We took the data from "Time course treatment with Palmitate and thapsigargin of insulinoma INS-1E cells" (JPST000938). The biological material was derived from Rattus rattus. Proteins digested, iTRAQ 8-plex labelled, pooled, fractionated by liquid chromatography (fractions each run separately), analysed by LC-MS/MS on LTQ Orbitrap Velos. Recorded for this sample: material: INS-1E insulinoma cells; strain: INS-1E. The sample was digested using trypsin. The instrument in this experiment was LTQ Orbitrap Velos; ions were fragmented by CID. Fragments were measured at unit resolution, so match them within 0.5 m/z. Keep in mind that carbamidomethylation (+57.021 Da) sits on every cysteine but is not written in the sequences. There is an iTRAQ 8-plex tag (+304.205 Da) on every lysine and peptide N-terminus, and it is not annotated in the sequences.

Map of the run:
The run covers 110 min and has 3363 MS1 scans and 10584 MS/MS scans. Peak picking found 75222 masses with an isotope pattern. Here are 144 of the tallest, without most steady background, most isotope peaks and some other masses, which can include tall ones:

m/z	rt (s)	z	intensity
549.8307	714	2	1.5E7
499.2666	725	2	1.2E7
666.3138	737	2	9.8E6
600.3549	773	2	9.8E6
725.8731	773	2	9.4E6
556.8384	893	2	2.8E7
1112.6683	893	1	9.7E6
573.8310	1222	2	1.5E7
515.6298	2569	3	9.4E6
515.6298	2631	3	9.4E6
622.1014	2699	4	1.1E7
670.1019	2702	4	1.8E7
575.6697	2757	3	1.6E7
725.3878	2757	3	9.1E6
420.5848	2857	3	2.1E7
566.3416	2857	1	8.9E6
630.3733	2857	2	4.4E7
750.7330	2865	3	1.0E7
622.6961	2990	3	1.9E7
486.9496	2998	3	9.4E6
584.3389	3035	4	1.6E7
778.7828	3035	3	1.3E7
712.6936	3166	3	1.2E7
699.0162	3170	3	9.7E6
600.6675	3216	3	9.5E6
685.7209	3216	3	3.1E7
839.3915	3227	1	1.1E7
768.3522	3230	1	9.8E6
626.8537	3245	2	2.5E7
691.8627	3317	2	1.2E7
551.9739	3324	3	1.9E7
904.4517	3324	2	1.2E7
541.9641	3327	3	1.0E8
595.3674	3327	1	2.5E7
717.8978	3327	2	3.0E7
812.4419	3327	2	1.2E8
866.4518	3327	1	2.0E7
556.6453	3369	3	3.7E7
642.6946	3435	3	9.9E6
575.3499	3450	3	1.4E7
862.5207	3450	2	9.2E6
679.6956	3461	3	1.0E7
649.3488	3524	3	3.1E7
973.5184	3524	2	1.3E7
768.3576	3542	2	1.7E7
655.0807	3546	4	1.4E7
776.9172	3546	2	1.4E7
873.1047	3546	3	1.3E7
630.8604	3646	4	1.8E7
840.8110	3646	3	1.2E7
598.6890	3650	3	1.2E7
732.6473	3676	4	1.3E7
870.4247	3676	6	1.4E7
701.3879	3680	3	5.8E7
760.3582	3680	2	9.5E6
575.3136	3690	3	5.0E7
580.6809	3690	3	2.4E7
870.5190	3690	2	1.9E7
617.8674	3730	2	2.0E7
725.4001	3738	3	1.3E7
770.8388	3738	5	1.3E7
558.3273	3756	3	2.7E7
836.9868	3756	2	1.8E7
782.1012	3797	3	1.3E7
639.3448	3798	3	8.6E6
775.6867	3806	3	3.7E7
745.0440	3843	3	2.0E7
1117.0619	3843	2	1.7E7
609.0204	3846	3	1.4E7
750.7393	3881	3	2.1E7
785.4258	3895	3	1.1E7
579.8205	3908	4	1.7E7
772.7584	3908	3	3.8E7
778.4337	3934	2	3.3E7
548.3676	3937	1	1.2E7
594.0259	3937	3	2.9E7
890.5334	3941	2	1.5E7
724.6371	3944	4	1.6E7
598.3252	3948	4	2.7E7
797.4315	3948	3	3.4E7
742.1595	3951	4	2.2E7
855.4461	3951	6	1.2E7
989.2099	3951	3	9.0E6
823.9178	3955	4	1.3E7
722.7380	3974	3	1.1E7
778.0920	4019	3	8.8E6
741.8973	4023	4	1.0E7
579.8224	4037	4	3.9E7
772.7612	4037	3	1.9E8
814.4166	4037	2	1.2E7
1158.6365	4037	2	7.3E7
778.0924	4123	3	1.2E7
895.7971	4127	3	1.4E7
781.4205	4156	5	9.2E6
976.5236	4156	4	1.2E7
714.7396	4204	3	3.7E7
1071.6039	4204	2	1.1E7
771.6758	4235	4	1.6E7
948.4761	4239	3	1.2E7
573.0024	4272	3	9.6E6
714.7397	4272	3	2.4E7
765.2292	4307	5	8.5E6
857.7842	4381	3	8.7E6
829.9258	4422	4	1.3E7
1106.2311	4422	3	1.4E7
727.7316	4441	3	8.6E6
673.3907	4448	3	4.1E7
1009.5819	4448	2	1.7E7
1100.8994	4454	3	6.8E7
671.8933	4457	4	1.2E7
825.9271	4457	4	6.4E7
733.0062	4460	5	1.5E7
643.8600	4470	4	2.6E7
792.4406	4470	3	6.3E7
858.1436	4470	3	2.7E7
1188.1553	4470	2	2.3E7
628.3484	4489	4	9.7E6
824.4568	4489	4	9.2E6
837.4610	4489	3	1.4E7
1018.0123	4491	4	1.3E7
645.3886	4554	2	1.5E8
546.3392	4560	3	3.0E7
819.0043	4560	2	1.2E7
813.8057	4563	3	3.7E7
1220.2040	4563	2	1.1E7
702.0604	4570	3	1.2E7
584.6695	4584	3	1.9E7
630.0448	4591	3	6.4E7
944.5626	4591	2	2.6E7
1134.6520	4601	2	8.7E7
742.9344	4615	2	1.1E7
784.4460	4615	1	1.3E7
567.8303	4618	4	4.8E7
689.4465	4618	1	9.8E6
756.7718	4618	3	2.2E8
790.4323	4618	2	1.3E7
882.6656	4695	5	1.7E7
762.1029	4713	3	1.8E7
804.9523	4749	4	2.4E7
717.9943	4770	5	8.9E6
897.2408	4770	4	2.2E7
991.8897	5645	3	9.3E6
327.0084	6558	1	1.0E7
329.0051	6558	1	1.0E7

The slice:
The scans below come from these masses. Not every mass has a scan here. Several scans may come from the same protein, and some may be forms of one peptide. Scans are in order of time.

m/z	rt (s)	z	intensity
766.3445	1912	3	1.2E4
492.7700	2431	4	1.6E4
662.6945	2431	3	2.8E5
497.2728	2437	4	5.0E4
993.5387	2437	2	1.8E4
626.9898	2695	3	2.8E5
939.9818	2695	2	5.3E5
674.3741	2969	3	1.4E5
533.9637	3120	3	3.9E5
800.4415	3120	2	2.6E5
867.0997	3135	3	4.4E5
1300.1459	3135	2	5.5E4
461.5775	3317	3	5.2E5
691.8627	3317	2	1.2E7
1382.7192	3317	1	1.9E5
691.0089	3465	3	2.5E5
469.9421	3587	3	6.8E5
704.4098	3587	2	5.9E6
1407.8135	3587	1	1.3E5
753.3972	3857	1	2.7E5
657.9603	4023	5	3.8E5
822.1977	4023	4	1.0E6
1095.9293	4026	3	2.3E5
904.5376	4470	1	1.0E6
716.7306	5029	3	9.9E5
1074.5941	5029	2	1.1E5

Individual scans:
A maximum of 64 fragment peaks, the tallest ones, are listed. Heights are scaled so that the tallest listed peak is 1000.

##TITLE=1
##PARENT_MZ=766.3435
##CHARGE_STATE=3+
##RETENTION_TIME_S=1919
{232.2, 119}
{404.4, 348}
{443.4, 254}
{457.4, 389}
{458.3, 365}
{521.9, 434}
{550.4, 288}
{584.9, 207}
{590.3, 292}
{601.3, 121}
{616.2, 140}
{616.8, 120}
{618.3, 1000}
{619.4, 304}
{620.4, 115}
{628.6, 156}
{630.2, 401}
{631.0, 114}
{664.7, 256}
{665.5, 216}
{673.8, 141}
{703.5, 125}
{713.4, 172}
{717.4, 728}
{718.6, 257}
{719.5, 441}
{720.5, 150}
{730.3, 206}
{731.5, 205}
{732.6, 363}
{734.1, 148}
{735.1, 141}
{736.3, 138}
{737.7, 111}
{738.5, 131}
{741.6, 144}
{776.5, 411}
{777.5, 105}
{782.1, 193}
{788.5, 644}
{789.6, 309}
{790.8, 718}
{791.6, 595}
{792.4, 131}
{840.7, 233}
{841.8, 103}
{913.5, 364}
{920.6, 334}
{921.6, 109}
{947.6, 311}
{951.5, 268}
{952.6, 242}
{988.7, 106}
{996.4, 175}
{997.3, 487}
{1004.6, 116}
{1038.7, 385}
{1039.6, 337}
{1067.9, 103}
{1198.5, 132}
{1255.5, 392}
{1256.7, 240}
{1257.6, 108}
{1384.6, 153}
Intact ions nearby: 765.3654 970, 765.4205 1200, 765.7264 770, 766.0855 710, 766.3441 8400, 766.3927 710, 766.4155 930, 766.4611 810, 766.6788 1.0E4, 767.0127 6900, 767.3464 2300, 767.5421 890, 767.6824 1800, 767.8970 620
Best candidate: VGEEGHEGCSYAVCPEGR
How sure: 99%
Alternative assignments: n/a
From: Tensin 2 (Tns2, A0A8I6AQ81, Rattus norvegicus)
Peak annotations: 232.2 is y2, 458.3 is y4, 618.3 is y5, 717.4 is y6, 788.5 is y7, 951.5 is y8, 1038.7 is y9, 1198.5 is y10, 1255.5 is y11, 628.6 is y11²⁺, 1384.6 is y12, 947.6 is y17²⁺, 404.4 is b1, 719.5 is b4, 776.5 is b5, 913.5 is b6, 457.4 is b6²⁺, 521.9 is b7²⁺, 550.4 is b8²⁺, 630.2 is b9²⁺, 673.8 is b10²⁺, 790.8 is b12²⁺, 840.7 is b13²⁺, 920.6 is b14²⁺, 601.3 is y5-NH3, 443.4 is b2-H2O, 782.1 is b12-H2O²⁺, 619.4 is y5 13C, 718.6 is y6 13C, 720.5 is b4 13C, 777.5 is b5 13C, 789.6 is y7 13C, 1256.7 is y11 13C

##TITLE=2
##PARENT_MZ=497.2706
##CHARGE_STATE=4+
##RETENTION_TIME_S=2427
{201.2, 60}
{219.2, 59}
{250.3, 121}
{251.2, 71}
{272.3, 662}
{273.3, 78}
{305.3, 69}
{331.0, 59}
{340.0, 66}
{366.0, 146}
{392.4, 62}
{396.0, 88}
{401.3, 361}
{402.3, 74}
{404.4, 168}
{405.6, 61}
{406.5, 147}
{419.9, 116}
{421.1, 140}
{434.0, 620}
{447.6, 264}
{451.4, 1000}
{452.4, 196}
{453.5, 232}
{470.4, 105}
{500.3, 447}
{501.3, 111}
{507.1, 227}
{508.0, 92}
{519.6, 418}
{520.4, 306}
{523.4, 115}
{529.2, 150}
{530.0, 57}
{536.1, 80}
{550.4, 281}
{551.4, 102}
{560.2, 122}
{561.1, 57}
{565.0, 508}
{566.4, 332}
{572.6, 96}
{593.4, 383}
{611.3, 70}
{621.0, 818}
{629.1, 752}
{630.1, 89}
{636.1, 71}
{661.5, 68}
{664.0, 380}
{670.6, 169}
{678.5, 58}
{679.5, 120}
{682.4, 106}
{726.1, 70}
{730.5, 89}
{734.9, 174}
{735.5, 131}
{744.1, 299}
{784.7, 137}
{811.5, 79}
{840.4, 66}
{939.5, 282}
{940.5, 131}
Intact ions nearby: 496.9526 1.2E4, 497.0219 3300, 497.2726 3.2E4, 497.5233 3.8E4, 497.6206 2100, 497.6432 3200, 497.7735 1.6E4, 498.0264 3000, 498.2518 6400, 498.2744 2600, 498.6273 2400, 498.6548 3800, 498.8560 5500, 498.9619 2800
Best candidate: EKFDGATEVEPR
How sure: 90%
Alternative assignments: n/a
From: Protein Wnt-4 (Wnt4, Q9QXQ5, Rattus norvegicus)
Peak annotations: 272.3 is y2, 201.2 is y3²⁺, 500.3 is y4, 730.5 is y6, 366.0 is y6²⁺, 434.0 is b2²⁺, 565.0 is b4²⁺, 593.4 is b5²⁺, 679.5 is b7²⁺, 744.1 is b8²⁺, 611.3 is y5-H2O, 840.4 is y8-H2O, 670.6 is b7-H2O²⁺, 734.9 is b8-H2O²⁺, 401.3 is y3 or y7²⁺, 629.1 is b6²⁺ or y5, 501.3 is y4 13C

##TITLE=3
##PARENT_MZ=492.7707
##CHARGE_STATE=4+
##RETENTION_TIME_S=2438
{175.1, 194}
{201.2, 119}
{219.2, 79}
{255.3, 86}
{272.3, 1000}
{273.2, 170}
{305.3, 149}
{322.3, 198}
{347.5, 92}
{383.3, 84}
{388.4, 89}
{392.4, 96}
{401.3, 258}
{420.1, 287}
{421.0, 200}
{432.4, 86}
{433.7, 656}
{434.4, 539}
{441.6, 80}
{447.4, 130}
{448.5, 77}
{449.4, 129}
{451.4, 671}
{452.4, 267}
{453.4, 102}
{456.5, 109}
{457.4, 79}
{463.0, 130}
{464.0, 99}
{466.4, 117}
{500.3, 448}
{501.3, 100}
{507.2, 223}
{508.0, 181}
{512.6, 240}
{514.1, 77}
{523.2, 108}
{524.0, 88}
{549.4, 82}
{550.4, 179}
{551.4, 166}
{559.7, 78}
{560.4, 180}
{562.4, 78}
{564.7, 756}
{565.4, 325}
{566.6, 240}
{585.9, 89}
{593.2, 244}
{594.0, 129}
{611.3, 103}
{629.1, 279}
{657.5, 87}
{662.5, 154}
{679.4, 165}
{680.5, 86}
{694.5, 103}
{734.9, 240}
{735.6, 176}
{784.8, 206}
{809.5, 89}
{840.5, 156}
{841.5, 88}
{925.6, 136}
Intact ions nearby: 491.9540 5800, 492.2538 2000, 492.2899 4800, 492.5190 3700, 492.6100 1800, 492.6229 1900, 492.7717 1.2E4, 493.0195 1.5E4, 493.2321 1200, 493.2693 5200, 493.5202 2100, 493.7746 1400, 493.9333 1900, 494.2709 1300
Relative to scan 2, this peptide measures about 18.00 Da lighter. Recurring here: that scan's b2²⁺, b4²⁺, b7²⁺, y2 and y4.
Best candidate: EKFDGATE(-18.01)VEPR
How sure: 70%
Alternative assignments: EKFDGAT(-18.01)EVEPR 15%
Positional isomers that this scan does not fully resolve.
From: Protein Wnt-4 (Wnt4, Q9QXQ5, Rattus norvegicus)
Peak annotations (first sequence): 175.1 is y1, 272.3 is y2, 401.3 is y3, 500.3 is y4, 611.3 is y5, 392.4 is y7²⁺, 840.5 is y8, 434.4 is b1, 433.7 is b2²⁺, 564.7 is b4²⁺, 629.1 is b6²⁺, 679.4 is b7²⁺, 784.8 is b9²⁺, 383.3 is y3-H2O or y7-H2O²⁺, 501.3 is y4 13C, 841.5 is y8 13C

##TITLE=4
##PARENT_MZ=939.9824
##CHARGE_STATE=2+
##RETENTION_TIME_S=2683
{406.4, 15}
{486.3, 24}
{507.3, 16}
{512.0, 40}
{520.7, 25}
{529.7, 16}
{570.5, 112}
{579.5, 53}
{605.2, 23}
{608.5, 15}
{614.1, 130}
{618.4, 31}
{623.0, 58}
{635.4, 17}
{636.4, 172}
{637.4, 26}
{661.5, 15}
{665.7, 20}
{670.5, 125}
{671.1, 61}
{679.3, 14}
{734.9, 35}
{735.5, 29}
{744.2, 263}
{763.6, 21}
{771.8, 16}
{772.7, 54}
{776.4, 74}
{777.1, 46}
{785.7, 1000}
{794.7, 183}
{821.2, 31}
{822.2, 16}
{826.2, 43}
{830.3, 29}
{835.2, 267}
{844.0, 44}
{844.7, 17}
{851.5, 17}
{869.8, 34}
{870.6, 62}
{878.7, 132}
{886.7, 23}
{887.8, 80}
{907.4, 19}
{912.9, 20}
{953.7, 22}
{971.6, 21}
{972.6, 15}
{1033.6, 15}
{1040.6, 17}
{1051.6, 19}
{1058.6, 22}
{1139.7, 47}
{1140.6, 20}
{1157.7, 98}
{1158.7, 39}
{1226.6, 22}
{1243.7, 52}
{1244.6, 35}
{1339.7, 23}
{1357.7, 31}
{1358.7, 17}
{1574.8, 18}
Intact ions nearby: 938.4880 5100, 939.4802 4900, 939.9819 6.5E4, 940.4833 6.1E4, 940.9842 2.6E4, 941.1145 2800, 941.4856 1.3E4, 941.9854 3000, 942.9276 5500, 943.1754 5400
Best candidate: TTEPHTSVSIETVSS
How sure: 99%
Alternative assignments: n/a
From: GA binding protein transcription factor subunit beta 2 (Gabpb2, D3ZSD3, Rattus norvegicus)
Peak annotations: 635.4 is y6, 1243.7 is y12, 406.4 is b1, 507.3 is b2, 636.4 is b3, 870.6 is b5, 971.6 is b6, 1058.6 is b7, 1157.7 is b8, 1357.7 is b10, 744.2 is b11²⁺, 794.7 is b12²⁺, 844.0 is b13²⁺, 618.4 is b3-H2O, 953.7 is b6-H2O, 1139.7 is b8-H2O, 570.5 is b8-H2O²⁺, 614.1 is b9-H2O²⁺, 1339.7 is b10-H2O, 670.5 is b10-H2O²⁺, 785.7 is b12-H2O²⁺, 835.2 is b13-H2O²⁺, 878.7 is b14-H2O²⁺, 637.4 is b3 13C, 972.6 is b6 13C, 1158.7 is b8 13C, 1358.7 is b10 13C

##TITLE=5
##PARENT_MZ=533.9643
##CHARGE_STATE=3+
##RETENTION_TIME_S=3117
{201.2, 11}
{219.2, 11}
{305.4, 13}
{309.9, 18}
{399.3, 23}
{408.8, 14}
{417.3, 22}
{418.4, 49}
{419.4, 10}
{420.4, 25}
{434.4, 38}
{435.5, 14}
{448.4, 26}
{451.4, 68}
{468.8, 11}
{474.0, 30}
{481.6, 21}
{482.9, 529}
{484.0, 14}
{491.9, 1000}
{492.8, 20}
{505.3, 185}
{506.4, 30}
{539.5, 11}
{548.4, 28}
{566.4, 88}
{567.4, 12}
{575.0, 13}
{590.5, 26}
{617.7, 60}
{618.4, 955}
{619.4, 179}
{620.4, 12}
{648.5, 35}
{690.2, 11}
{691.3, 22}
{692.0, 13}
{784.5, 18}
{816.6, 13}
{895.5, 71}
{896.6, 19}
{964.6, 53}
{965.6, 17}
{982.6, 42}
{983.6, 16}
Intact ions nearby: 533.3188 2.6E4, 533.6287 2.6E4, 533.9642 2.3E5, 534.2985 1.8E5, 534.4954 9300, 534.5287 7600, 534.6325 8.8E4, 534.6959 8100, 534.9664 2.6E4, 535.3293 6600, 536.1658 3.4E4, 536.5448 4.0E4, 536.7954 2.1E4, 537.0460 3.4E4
Best candidate: EALPTW(+31.99)DK
How sure: 90%
Alternative assignments: n/a
From: COP9 signalosome complex subunit 4 (Cops4, Q68FS2, Rattus norvegicus)
Peak annotations: 451.4 is y1, 566.4 is y2, 982.6 is y5, 491.9 is y5²⁺, 505.3 is b2, 618.4 is b3, 816.6 is b5, 964.6 is y5-H2O, 482.9 is y5-H2O²⁺, 590.5 is a3, 506.4 is b2 13C, 567.4 is y2 13C, 619.4 is b3 13C, 965.6 is y5-H2O 13C, 983.6 is y5 13C

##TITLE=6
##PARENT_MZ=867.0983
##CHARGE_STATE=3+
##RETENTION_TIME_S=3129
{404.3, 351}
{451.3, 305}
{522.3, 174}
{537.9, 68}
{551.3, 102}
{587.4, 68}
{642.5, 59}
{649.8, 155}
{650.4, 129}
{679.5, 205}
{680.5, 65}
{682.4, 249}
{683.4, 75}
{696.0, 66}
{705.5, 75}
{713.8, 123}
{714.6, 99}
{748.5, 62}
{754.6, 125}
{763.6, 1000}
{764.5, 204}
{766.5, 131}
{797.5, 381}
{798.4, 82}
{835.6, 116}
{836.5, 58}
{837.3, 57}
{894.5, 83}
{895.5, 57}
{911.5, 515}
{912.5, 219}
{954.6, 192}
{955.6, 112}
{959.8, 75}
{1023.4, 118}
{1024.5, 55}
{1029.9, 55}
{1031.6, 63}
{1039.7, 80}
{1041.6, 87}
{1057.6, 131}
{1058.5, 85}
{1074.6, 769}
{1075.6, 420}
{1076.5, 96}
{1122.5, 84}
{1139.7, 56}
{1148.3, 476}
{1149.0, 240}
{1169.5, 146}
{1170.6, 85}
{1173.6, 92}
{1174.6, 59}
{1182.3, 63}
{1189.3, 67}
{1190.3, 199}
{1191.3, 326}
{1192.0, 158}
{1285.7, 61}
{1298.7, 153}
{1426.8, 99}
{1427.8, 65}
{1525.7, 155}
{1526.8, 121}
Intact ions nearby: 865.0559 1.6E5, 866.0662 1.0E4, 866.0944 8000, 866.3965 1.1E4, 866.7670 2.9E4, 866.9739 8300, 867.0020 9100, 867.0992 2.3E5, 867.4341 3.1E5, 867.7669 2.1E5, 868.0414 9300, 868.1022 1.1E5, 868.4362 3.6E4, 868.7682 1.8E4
Best candidate: VFQSSTSQEQVYNDCAK
How sure: 99%
Alternative assignments: n/a
From: Kinesin-1 heavy chain (Kif5b, Q2PQA9, Rattus norvegicus)
Peak annotations: 451.3 is y1, 522.3 is y2, 682.4 is y3, 797.5 is y4, 911.5 is y5, 1074.6 is y6, 537.9 is y6²⁺, 1173.6 is y7, 587.4 is y7²⁺, 404.3 is b1, 551.3 is b2, 679.5 is b3, 766.5 is b4, 954.6 is b6, 1041.6 is b7, 1169.5 is b8, 1298.7 is b9, 649.8 is b9²⁺, 1426.8 is b10, 713.8 is b10²⁺, 1525.7 is b11, 763.6 is b11²⁺, 959.8 is b14²⁺, 1039.7 is b15²⁺, 894.5 is y5-NH3, 1057.6 is y6-NH3, 642.5 is y8-H2O²⁺, 748.5 is b4-H2O, 754.6 is b11-H2O²⁺, 680.5 is b3 13C, 683.4 is y3 13C, 798.4 is y4 13C, 895.5 is y5-NH3 13C, 912.5 is y5 13C, 955.6 is b6 13C, 1058.5 is y6-NH3 13C, 1075.6 is y6 13C, 1170.6 is b8 13C, 1174.6 is y7 13C, 1427.8 is b10 13C, 1526.8 is b11 13C

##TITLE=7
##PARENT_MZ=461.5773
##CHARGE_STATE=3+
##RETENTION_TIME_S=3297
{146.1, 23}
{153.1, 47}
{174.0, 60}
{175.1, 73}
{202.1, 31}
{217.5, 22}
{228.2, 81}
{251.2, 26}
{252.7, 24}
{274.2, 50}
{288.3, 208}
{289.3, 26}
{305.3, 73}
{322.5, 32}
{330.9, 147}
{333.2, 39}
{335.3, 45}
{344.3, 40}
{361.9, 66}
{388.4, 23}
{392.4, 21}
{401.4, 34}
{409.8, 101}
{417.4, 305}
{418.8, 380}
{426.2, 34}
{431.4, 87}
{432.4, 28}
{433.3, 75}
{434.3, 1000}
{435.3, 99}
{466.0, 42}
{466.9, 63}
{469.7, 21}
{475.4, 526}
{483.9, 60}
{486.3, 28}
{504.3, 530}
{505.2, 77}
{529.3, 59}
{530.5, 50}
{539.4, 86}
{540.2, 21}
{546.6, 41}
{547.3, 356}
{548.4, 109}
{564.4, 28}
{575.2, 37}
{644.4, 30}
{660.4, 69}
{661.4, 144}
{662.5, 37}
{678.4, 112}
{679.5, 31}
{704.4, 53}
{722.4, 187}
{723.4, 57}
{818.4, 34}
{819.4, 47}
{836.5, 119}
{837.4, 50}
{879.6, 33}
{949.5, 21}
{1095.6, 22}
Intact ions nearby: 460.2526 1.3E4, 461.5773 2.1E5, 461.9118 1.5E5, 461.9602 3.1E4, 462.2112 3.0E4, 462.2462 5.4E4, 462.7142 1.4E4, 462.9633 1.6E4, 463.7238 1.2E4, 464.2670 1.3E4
Best candidate: ELNW(+31.99)SELR
How sure: 90%
Alternative assignments: n/a
From: Glycerol-3-phosphate dehydrogenase, mitochondrial (Gpd2, P35571, Rattus norvegicus)
Peak annotations: 175.1 is y1, 288.3 is y2, 417.4 is y3, 504.3 is y4, 252.7 is y4²⁺, 722.4 is y5, 361.9 is y5²⁺, 836.5 is y6, 418.8 is y6²⁺, 949.5 is y7, 475.4 is y7²⁺, 434.3 is b1, 547.3 is b2, 661.4 is b3, 879.6 is b4, 483.9 is b5²⁺, 1095.6 is b6, 486.3 is y4-H2O, 704.4 is y5-H2O, 818.4 is y6-H2O, 819.4 is y6-NH3, 409.8 is y6-H2O²⁺, 529.3 is b2-H2O, 644.4 is b3-NH3, 431.4 is b4-H2O²⁺, 539.4 is b6-H2O²⁺, 435.3 is b1 13C, 505.2 is y4 13C, 662.5 is b3 13C, 723.4 is y5 13C, 837.4 is y6 13C

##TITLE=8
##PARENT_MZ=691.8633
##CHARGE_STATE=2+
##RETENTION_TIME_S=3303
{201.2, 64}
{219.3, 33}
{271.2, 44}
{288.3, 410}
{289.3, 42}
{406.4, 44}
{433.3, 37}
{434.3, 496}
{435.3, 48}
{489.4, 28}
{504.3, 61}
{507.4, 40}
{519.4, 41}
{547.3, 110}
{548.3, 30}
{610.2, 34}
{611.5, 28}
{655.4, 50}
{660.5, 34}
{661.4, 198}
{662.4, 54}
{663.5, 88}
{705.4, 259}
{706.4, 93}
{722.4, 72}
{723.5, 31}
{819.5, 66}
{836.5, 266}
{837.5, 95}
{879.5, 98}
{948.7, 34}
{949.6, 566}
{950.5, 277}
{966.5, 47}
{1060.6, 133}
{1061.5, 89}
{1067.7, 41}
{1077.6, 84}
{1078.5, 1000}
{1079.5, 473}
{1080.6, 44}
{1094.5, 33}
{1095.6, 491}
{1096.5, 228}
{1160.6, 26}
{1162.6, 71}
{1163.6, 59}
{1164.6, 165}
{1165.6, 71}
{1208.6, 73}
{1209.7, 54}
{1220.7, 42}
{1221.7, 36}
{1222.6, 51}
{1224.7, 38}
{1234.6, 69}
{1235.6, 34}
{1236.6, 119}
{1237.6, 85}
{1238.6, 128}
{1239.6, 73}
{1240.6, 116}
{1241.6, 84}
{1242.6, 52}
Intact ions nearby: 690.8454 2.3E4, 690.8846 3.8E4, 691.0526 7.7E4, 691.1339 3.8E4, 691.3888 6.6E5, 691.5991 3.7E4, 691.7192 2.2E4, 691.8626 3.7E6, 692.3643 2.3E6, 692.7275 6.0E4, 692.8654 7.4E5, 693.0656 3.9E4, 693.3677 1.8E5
Same neutral mass as scan 7, in a different charge state and at about the same time. Recurring here: scan 7's b3, b4, b6, y2, y4, y5, y6 and y7.
Best candidate: ELNW(+31.99)SELR
How sure: 90%
Alternative assignments: n/a
From: Glycerol-3-phosphate dehydrogenase, mitochondrial (Gpd2, P35571, Rattus norvegicus)
Peak annotations: 288.3 is y2, 504.3 is y4, 722.4 is y5, 836.5 is y6, 949.6 is y7, 434.3 is b1, 547.3 is b2, 661.4 is b3, 879.5 is b4, 966.5 is b5, 1095.6 is b6, 1208.6 is b7, 271.2 is y2-NH3, 705.4 is y5-NH3, 819.5 is y6-NH3, 1077.6 is b6-H2O, 1078.5 is b6-NH3, 406.4 is a1, 519.4 is a2, 1067.7 is a6, 435.3 is b1 13C, 548.3 is b2 13C, 662.4 is b3 13C, 706.4 is y5-NH3 13C, 723.5 is y5 13C, 837.5 is y6 13C, 950.5 is y7 13C, 1079.5 is b6-NH3 13C, 1096.5 is b6 13C, 1209.7 is b7 13C

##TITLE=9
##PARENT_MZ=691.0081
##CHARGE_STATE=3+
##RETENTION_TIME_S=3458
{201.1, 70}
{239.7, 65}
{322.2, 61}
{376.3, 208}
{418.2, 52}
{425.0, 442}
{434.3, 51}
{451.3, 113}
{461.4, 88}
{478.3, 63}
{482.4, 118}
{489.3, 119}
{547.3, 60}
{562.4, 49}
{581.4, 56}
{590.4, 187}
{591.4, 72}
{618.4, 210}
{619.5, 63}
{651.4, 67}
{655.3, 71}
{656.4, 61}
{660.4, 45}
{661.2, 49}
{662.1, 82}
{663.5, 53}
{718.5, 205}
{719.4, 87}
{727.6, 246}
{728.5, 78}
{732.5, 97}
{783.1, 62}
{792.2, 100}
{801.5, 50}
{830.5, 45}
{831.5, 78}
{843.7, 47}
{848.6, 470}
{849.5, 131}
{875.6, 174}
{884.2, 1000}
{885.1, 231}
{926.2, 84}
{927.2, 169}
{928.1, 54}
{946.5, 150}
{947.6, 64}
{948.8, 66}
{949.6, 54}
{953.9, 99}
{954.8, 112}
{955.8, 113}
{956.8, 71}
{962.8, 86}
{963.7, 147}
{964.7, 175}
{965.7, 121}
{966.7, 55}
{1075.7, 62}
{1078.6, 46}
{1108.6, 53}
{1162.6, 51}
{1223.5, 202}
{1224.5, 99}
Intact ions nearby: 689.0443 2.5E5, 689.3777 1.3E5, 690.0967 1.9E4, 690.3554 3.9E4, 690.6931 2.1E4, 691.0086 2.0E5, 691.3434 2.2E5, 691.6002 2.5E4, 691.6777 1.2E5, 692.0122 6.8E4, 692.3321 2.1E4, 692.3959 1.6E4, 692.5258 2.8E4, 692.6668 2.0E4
Best candidate: ALENCSEDLQERFR
How sure: 99%
Alternative assignments: n/a
From: Carbonyl reductase [NADPH] 3 (Cbr3, B2GV72, Rattus norvegicus)
Peak annotations: 322.2 is y2, 478.3 is y3, 239.7 is y3²⁺, 425.0 is y6²⁺, 963.7 is y7, 482.4 is y7²⁺, 727.6 is y11²⁺, 792.2 is y12²⁺, 376.3 is b1, 489.3 is b2, 618.4 is b3, 732.5 is b4, 1108.6 is b7, 1223.5 is b8, 875.6 is b12²⁺, 830.5 is y6-H2O, 831.5 is y6-NH3, 946.5 is y7-NH3, 1162.6 is y9-NH3, 581.4 is y9-H2O²⁺, 461.4 is a2 or y3-NH3, 718.5 is y5-NH3 or y11-H2O²⁺, 848.6 is y6 or y13²⁺, 619.5 is b3 13C, 947.6 is y7-NH3 13C, 1224.5 is b8 13C

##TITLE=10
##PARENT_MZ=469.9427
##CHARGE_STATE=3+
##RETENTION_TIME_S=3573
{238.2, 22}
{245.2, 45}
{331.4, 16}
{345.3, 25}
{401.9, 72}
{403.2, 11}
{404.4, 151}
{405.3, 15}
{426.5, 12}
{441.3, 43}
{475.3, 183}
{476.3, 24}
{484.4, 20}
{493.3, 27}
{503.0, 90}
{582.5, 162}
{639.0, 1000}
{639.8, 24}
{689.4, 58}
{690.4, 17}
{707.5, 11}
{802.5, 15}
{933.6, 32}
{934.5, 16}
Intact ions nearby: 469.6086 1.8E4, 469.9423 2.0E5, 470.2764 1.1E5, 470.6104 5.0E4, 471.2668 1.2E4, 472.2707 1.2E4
Best candidate: VAPEEHPVLL
How sure: 99%
Alternative assignments: n/a
From: Actin, cytoplasmic 1 (Actb, P60711, Rattus norvegicus) (or a close relative)
Peak annotations: 245.2 is y2, 441.3 is y4, 707.5 is y6, 933.6 is y8, 503.0 is y9²⁺, 404.4 is b1, 475.3 is b2, 238.2 is b2²⁺, 582.5 is b8²⁺, 639.0 is b9²⁺, 689.4 is y6-H2O, 345.3 is y6-H2O²⁺, 405.3 is b1 13C, 476.3 is b2 13C, 690.4 is y6-H2O 13C, 934.5 is y8 13C

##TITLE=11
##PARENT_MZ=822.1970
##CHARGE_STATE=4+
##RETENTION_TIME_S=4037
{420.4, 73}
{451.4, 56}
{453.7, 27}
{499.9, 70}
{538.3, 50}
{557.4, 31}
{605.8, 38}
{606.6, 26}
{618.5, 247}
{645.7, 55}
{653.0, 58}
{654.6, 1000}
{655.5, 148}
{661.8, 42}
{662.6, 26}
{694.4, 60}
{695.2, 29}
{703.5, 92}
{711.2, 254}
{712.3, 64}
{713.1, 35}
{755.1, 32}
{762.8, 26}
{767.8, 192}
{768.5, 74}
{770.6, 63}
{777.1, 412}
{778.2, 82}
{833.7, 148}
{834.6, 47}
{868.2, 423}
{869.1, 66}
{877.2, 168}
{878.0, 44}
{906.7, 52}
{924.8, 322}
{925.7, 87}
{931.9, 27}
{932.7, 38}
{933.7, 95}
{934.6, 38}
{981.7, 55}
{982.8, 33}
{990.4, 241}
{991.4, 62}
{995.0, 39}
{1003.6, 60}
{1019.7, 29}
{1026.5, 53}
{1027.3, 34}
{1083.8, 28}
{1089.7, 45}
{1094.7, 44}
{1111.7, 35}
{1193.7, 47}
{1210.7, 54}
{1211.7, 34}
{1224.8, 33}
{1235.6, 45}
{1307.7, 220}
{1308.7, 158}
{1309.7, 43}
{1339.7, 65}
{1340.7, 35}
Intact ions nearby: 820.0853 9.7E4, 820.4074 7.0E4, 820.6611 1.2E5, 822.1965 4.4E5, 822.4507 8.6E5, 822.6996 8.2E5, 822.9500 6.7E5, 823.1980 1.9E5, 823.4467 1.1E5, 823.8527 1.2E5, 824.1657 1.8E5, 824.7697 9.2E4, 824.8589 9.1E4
Best candidate: SRTEQLTDSTEISLLPPDIDRYK
How sure: 99%
Alternative assignments: n/a
From: Glycerol-3-phosphate dehydrogenase, mitochondrial (Gpd2, P35571, Rattus norvegicus)
Peak annotations: 451.4 is y1, 770.6 is y3, 1210.7 is y7, 1307.7 is y8, 654.6 is y8²⁺, 711.2 is y9²⁺, 1083.8 is y16²⁺, 906.7 is b5, 1019.7 is b6, 1235.6 is b8, 618.5 is b8²⁺, 777.1 is b11²⁺, 833.7 is b12²⁺, 877.2 is b13²⁺, 933.7 is b14²⁺, 990.4 is b15²⁺, 1193.7 is y7-NH3, 703.5 is b10-H2O²⁺, 924.8 is b14-H2O²⁺, 767.8 is y10²⁺ or b11-H2O²⁺, 1211.7 is y7 13C, 1308.7 is y8 13C

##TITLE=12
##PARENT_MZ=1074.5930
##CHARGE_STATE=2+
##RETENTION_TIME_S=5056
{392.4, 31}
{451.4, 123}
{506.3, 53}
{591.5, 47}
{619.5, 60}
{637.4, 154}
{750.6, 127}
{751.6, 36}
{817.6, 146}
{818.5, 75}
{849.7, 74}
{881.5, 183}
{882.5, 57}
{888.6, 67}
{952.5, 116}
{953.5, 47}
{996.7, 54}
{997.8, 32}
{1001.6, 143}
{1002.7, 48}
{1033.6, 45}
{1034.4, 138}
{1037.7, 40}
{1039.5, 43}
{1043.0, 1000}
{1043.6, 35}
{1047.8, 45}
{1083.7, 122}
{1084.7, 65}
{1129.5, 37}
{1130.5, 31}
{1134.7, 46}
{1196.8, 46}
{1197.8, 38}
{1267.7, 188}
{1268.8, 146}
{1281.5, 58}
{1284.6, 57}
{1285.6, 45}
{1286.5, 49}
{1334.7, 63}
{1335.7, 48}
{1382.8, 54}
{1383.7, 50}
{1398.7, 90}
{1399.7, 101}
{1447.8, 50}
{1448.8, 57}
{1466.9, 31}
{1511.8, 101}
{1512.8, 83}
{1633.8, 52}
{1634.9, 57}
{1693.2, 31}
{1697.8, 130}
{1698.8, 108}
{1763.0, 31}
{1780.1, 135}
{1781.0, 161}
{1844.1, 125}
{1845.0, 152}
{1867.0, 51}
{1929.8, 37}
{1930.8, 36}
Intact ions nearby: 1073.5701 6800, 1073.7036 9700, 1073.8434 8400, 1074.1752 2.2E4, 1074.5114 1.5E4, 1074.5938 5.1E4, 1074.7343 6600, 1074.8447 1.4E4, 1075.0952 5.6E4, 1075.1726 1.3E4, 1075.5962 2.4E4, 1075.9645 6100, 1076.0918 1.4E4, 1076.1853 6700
Best candidate: SNLM(+15.99)DAISFVLGEK
How sure: 99%
Alternative assignments: n/a
From: Structural maintenance of chromosomes protein 1A (Smc1a, Q9Z1M9, Rattus norvegicus)
Peak annotations: 451.4 is y1, 637.4 is y3, 750.6 is y4, 849.7 is y5, 996.7 is y6, 1083.7 is y7, 1196.8 is y8, 1267.7 is y9, 1382.8 is y10, 392.4 is b1, 506.3 is b2, 881.5 is b5, 952.5 is b6, 1398.7 is b10, 1511.8 is b11, 1697.8 is b13, 1047.8 is b7-H2O, 1134.7 is b8-H2O, 591.5 is a3, 1037.7 is a7, 751.6 is y4 13C, 882.5 is b5 13C, 953.5 is b6 13C, 997.8 is y6 13C, 1084.7 is y7 13C, 1197.8 is y8 13C, 1268.8 is y9 13C, 1383.7 is y10 13C, 1512.8 is b11 13C, 1698.8 is b13 13C

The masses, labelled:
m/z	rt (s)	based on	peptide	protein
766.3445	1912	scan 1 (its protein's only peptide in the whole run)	VGEEGHEGCSYAVCPEGR	Tns2 (rests on one peptide)
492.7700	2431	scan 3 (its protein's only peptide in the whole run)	EKFDGATE(-18.01)VEPR (site uncertain)	Wnt4 (rests on one peptide)
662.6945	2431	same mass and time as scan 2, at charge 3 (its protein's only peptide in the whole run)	EKFDGATEVEPR	Wnt4 (rests on one peptide)
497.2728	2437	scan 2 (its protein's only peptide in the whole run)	EKFDGATEVEPR	Wnt4 (rests on one peptide)
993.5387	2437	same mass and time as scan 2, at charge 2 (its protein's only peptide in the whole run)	EKFDGATEVEPR	Wnt4 (rests on one peptide)
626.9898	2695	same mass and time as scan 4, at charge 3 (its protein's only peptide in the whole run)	TTEPHTSVSIETVSS	Gabpb2 (rests on one peptide)
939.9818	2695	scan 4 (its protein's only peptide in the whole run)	TTEPHTSVSIETVSS	Gabpb2 (rests on one peptide)
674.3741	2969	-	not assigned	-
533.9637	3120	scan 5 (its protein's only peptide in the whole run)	EALPTW(+31.99)DK	Cops4 (rests on one peptide)
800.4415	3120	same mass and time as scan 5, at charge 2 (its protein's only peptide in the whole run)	EALPTW(+31.99)DK	Cops4 (rests on one peptide)
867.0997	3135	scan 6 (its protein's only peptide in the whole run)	VFQSSTSQEQVYNDCAK	Kif5b (rests on one peptide)
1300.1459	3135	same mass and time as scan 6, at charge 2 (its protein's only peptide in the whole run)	VFQSSTSQEQVYNDCAK	Kif5b (rests on one peptide)
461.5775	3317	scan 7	ELNW(+31.99)SELR	Gpd2
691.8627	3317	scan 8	ELNW(+31.99)SELR	Gpd2
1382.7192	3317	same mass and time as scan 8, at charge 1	ELNW(+31.99)SELR	Gpd2
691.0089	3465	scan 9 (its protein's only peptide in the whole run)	ALENCSEDLQERFR	Cbr3 (rests on one peptide)
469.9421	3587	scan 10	VAPEEHPVLL	Actb (or a close relative)
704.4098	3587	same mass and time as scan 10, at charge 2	VAPEEHPVLL	Actb (or a close relative)
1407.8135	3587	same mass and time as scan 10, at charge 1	VAPEEHPVLL	Actb (or a close relative)
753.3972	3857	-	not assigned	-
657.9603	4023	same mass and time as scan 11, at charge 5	SRTEQLTDSTEISLLPPDIDRYK	Gpd2
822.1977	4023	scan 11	SRTEQLTDSTEISLLPPDIDRYK	Gpd2
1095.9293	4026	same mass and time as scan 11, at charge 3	SRTEQLTDSTEISLLPPDIDRYK	Gpd2
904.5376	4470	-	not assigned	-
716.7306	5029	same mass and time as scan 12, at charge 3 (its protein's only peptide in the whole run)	SNLM(+15.99)DAISFVLGEK	Smc1a (rests on one peptide)
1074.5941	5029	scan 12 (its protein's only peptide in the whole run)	SNLM(+15.99)DAISFVLGEK	Smc1a (rests on one peptide)

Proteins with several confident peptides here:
- Scans 7, 8 and 11: 2 peptides of Glycerol-3-phosphate dehydrogenase, mitochondrial (Gpd2, P35571, Rattus norvegicus). These scans cover residues 580-587 and 607-629 of its 727 residues.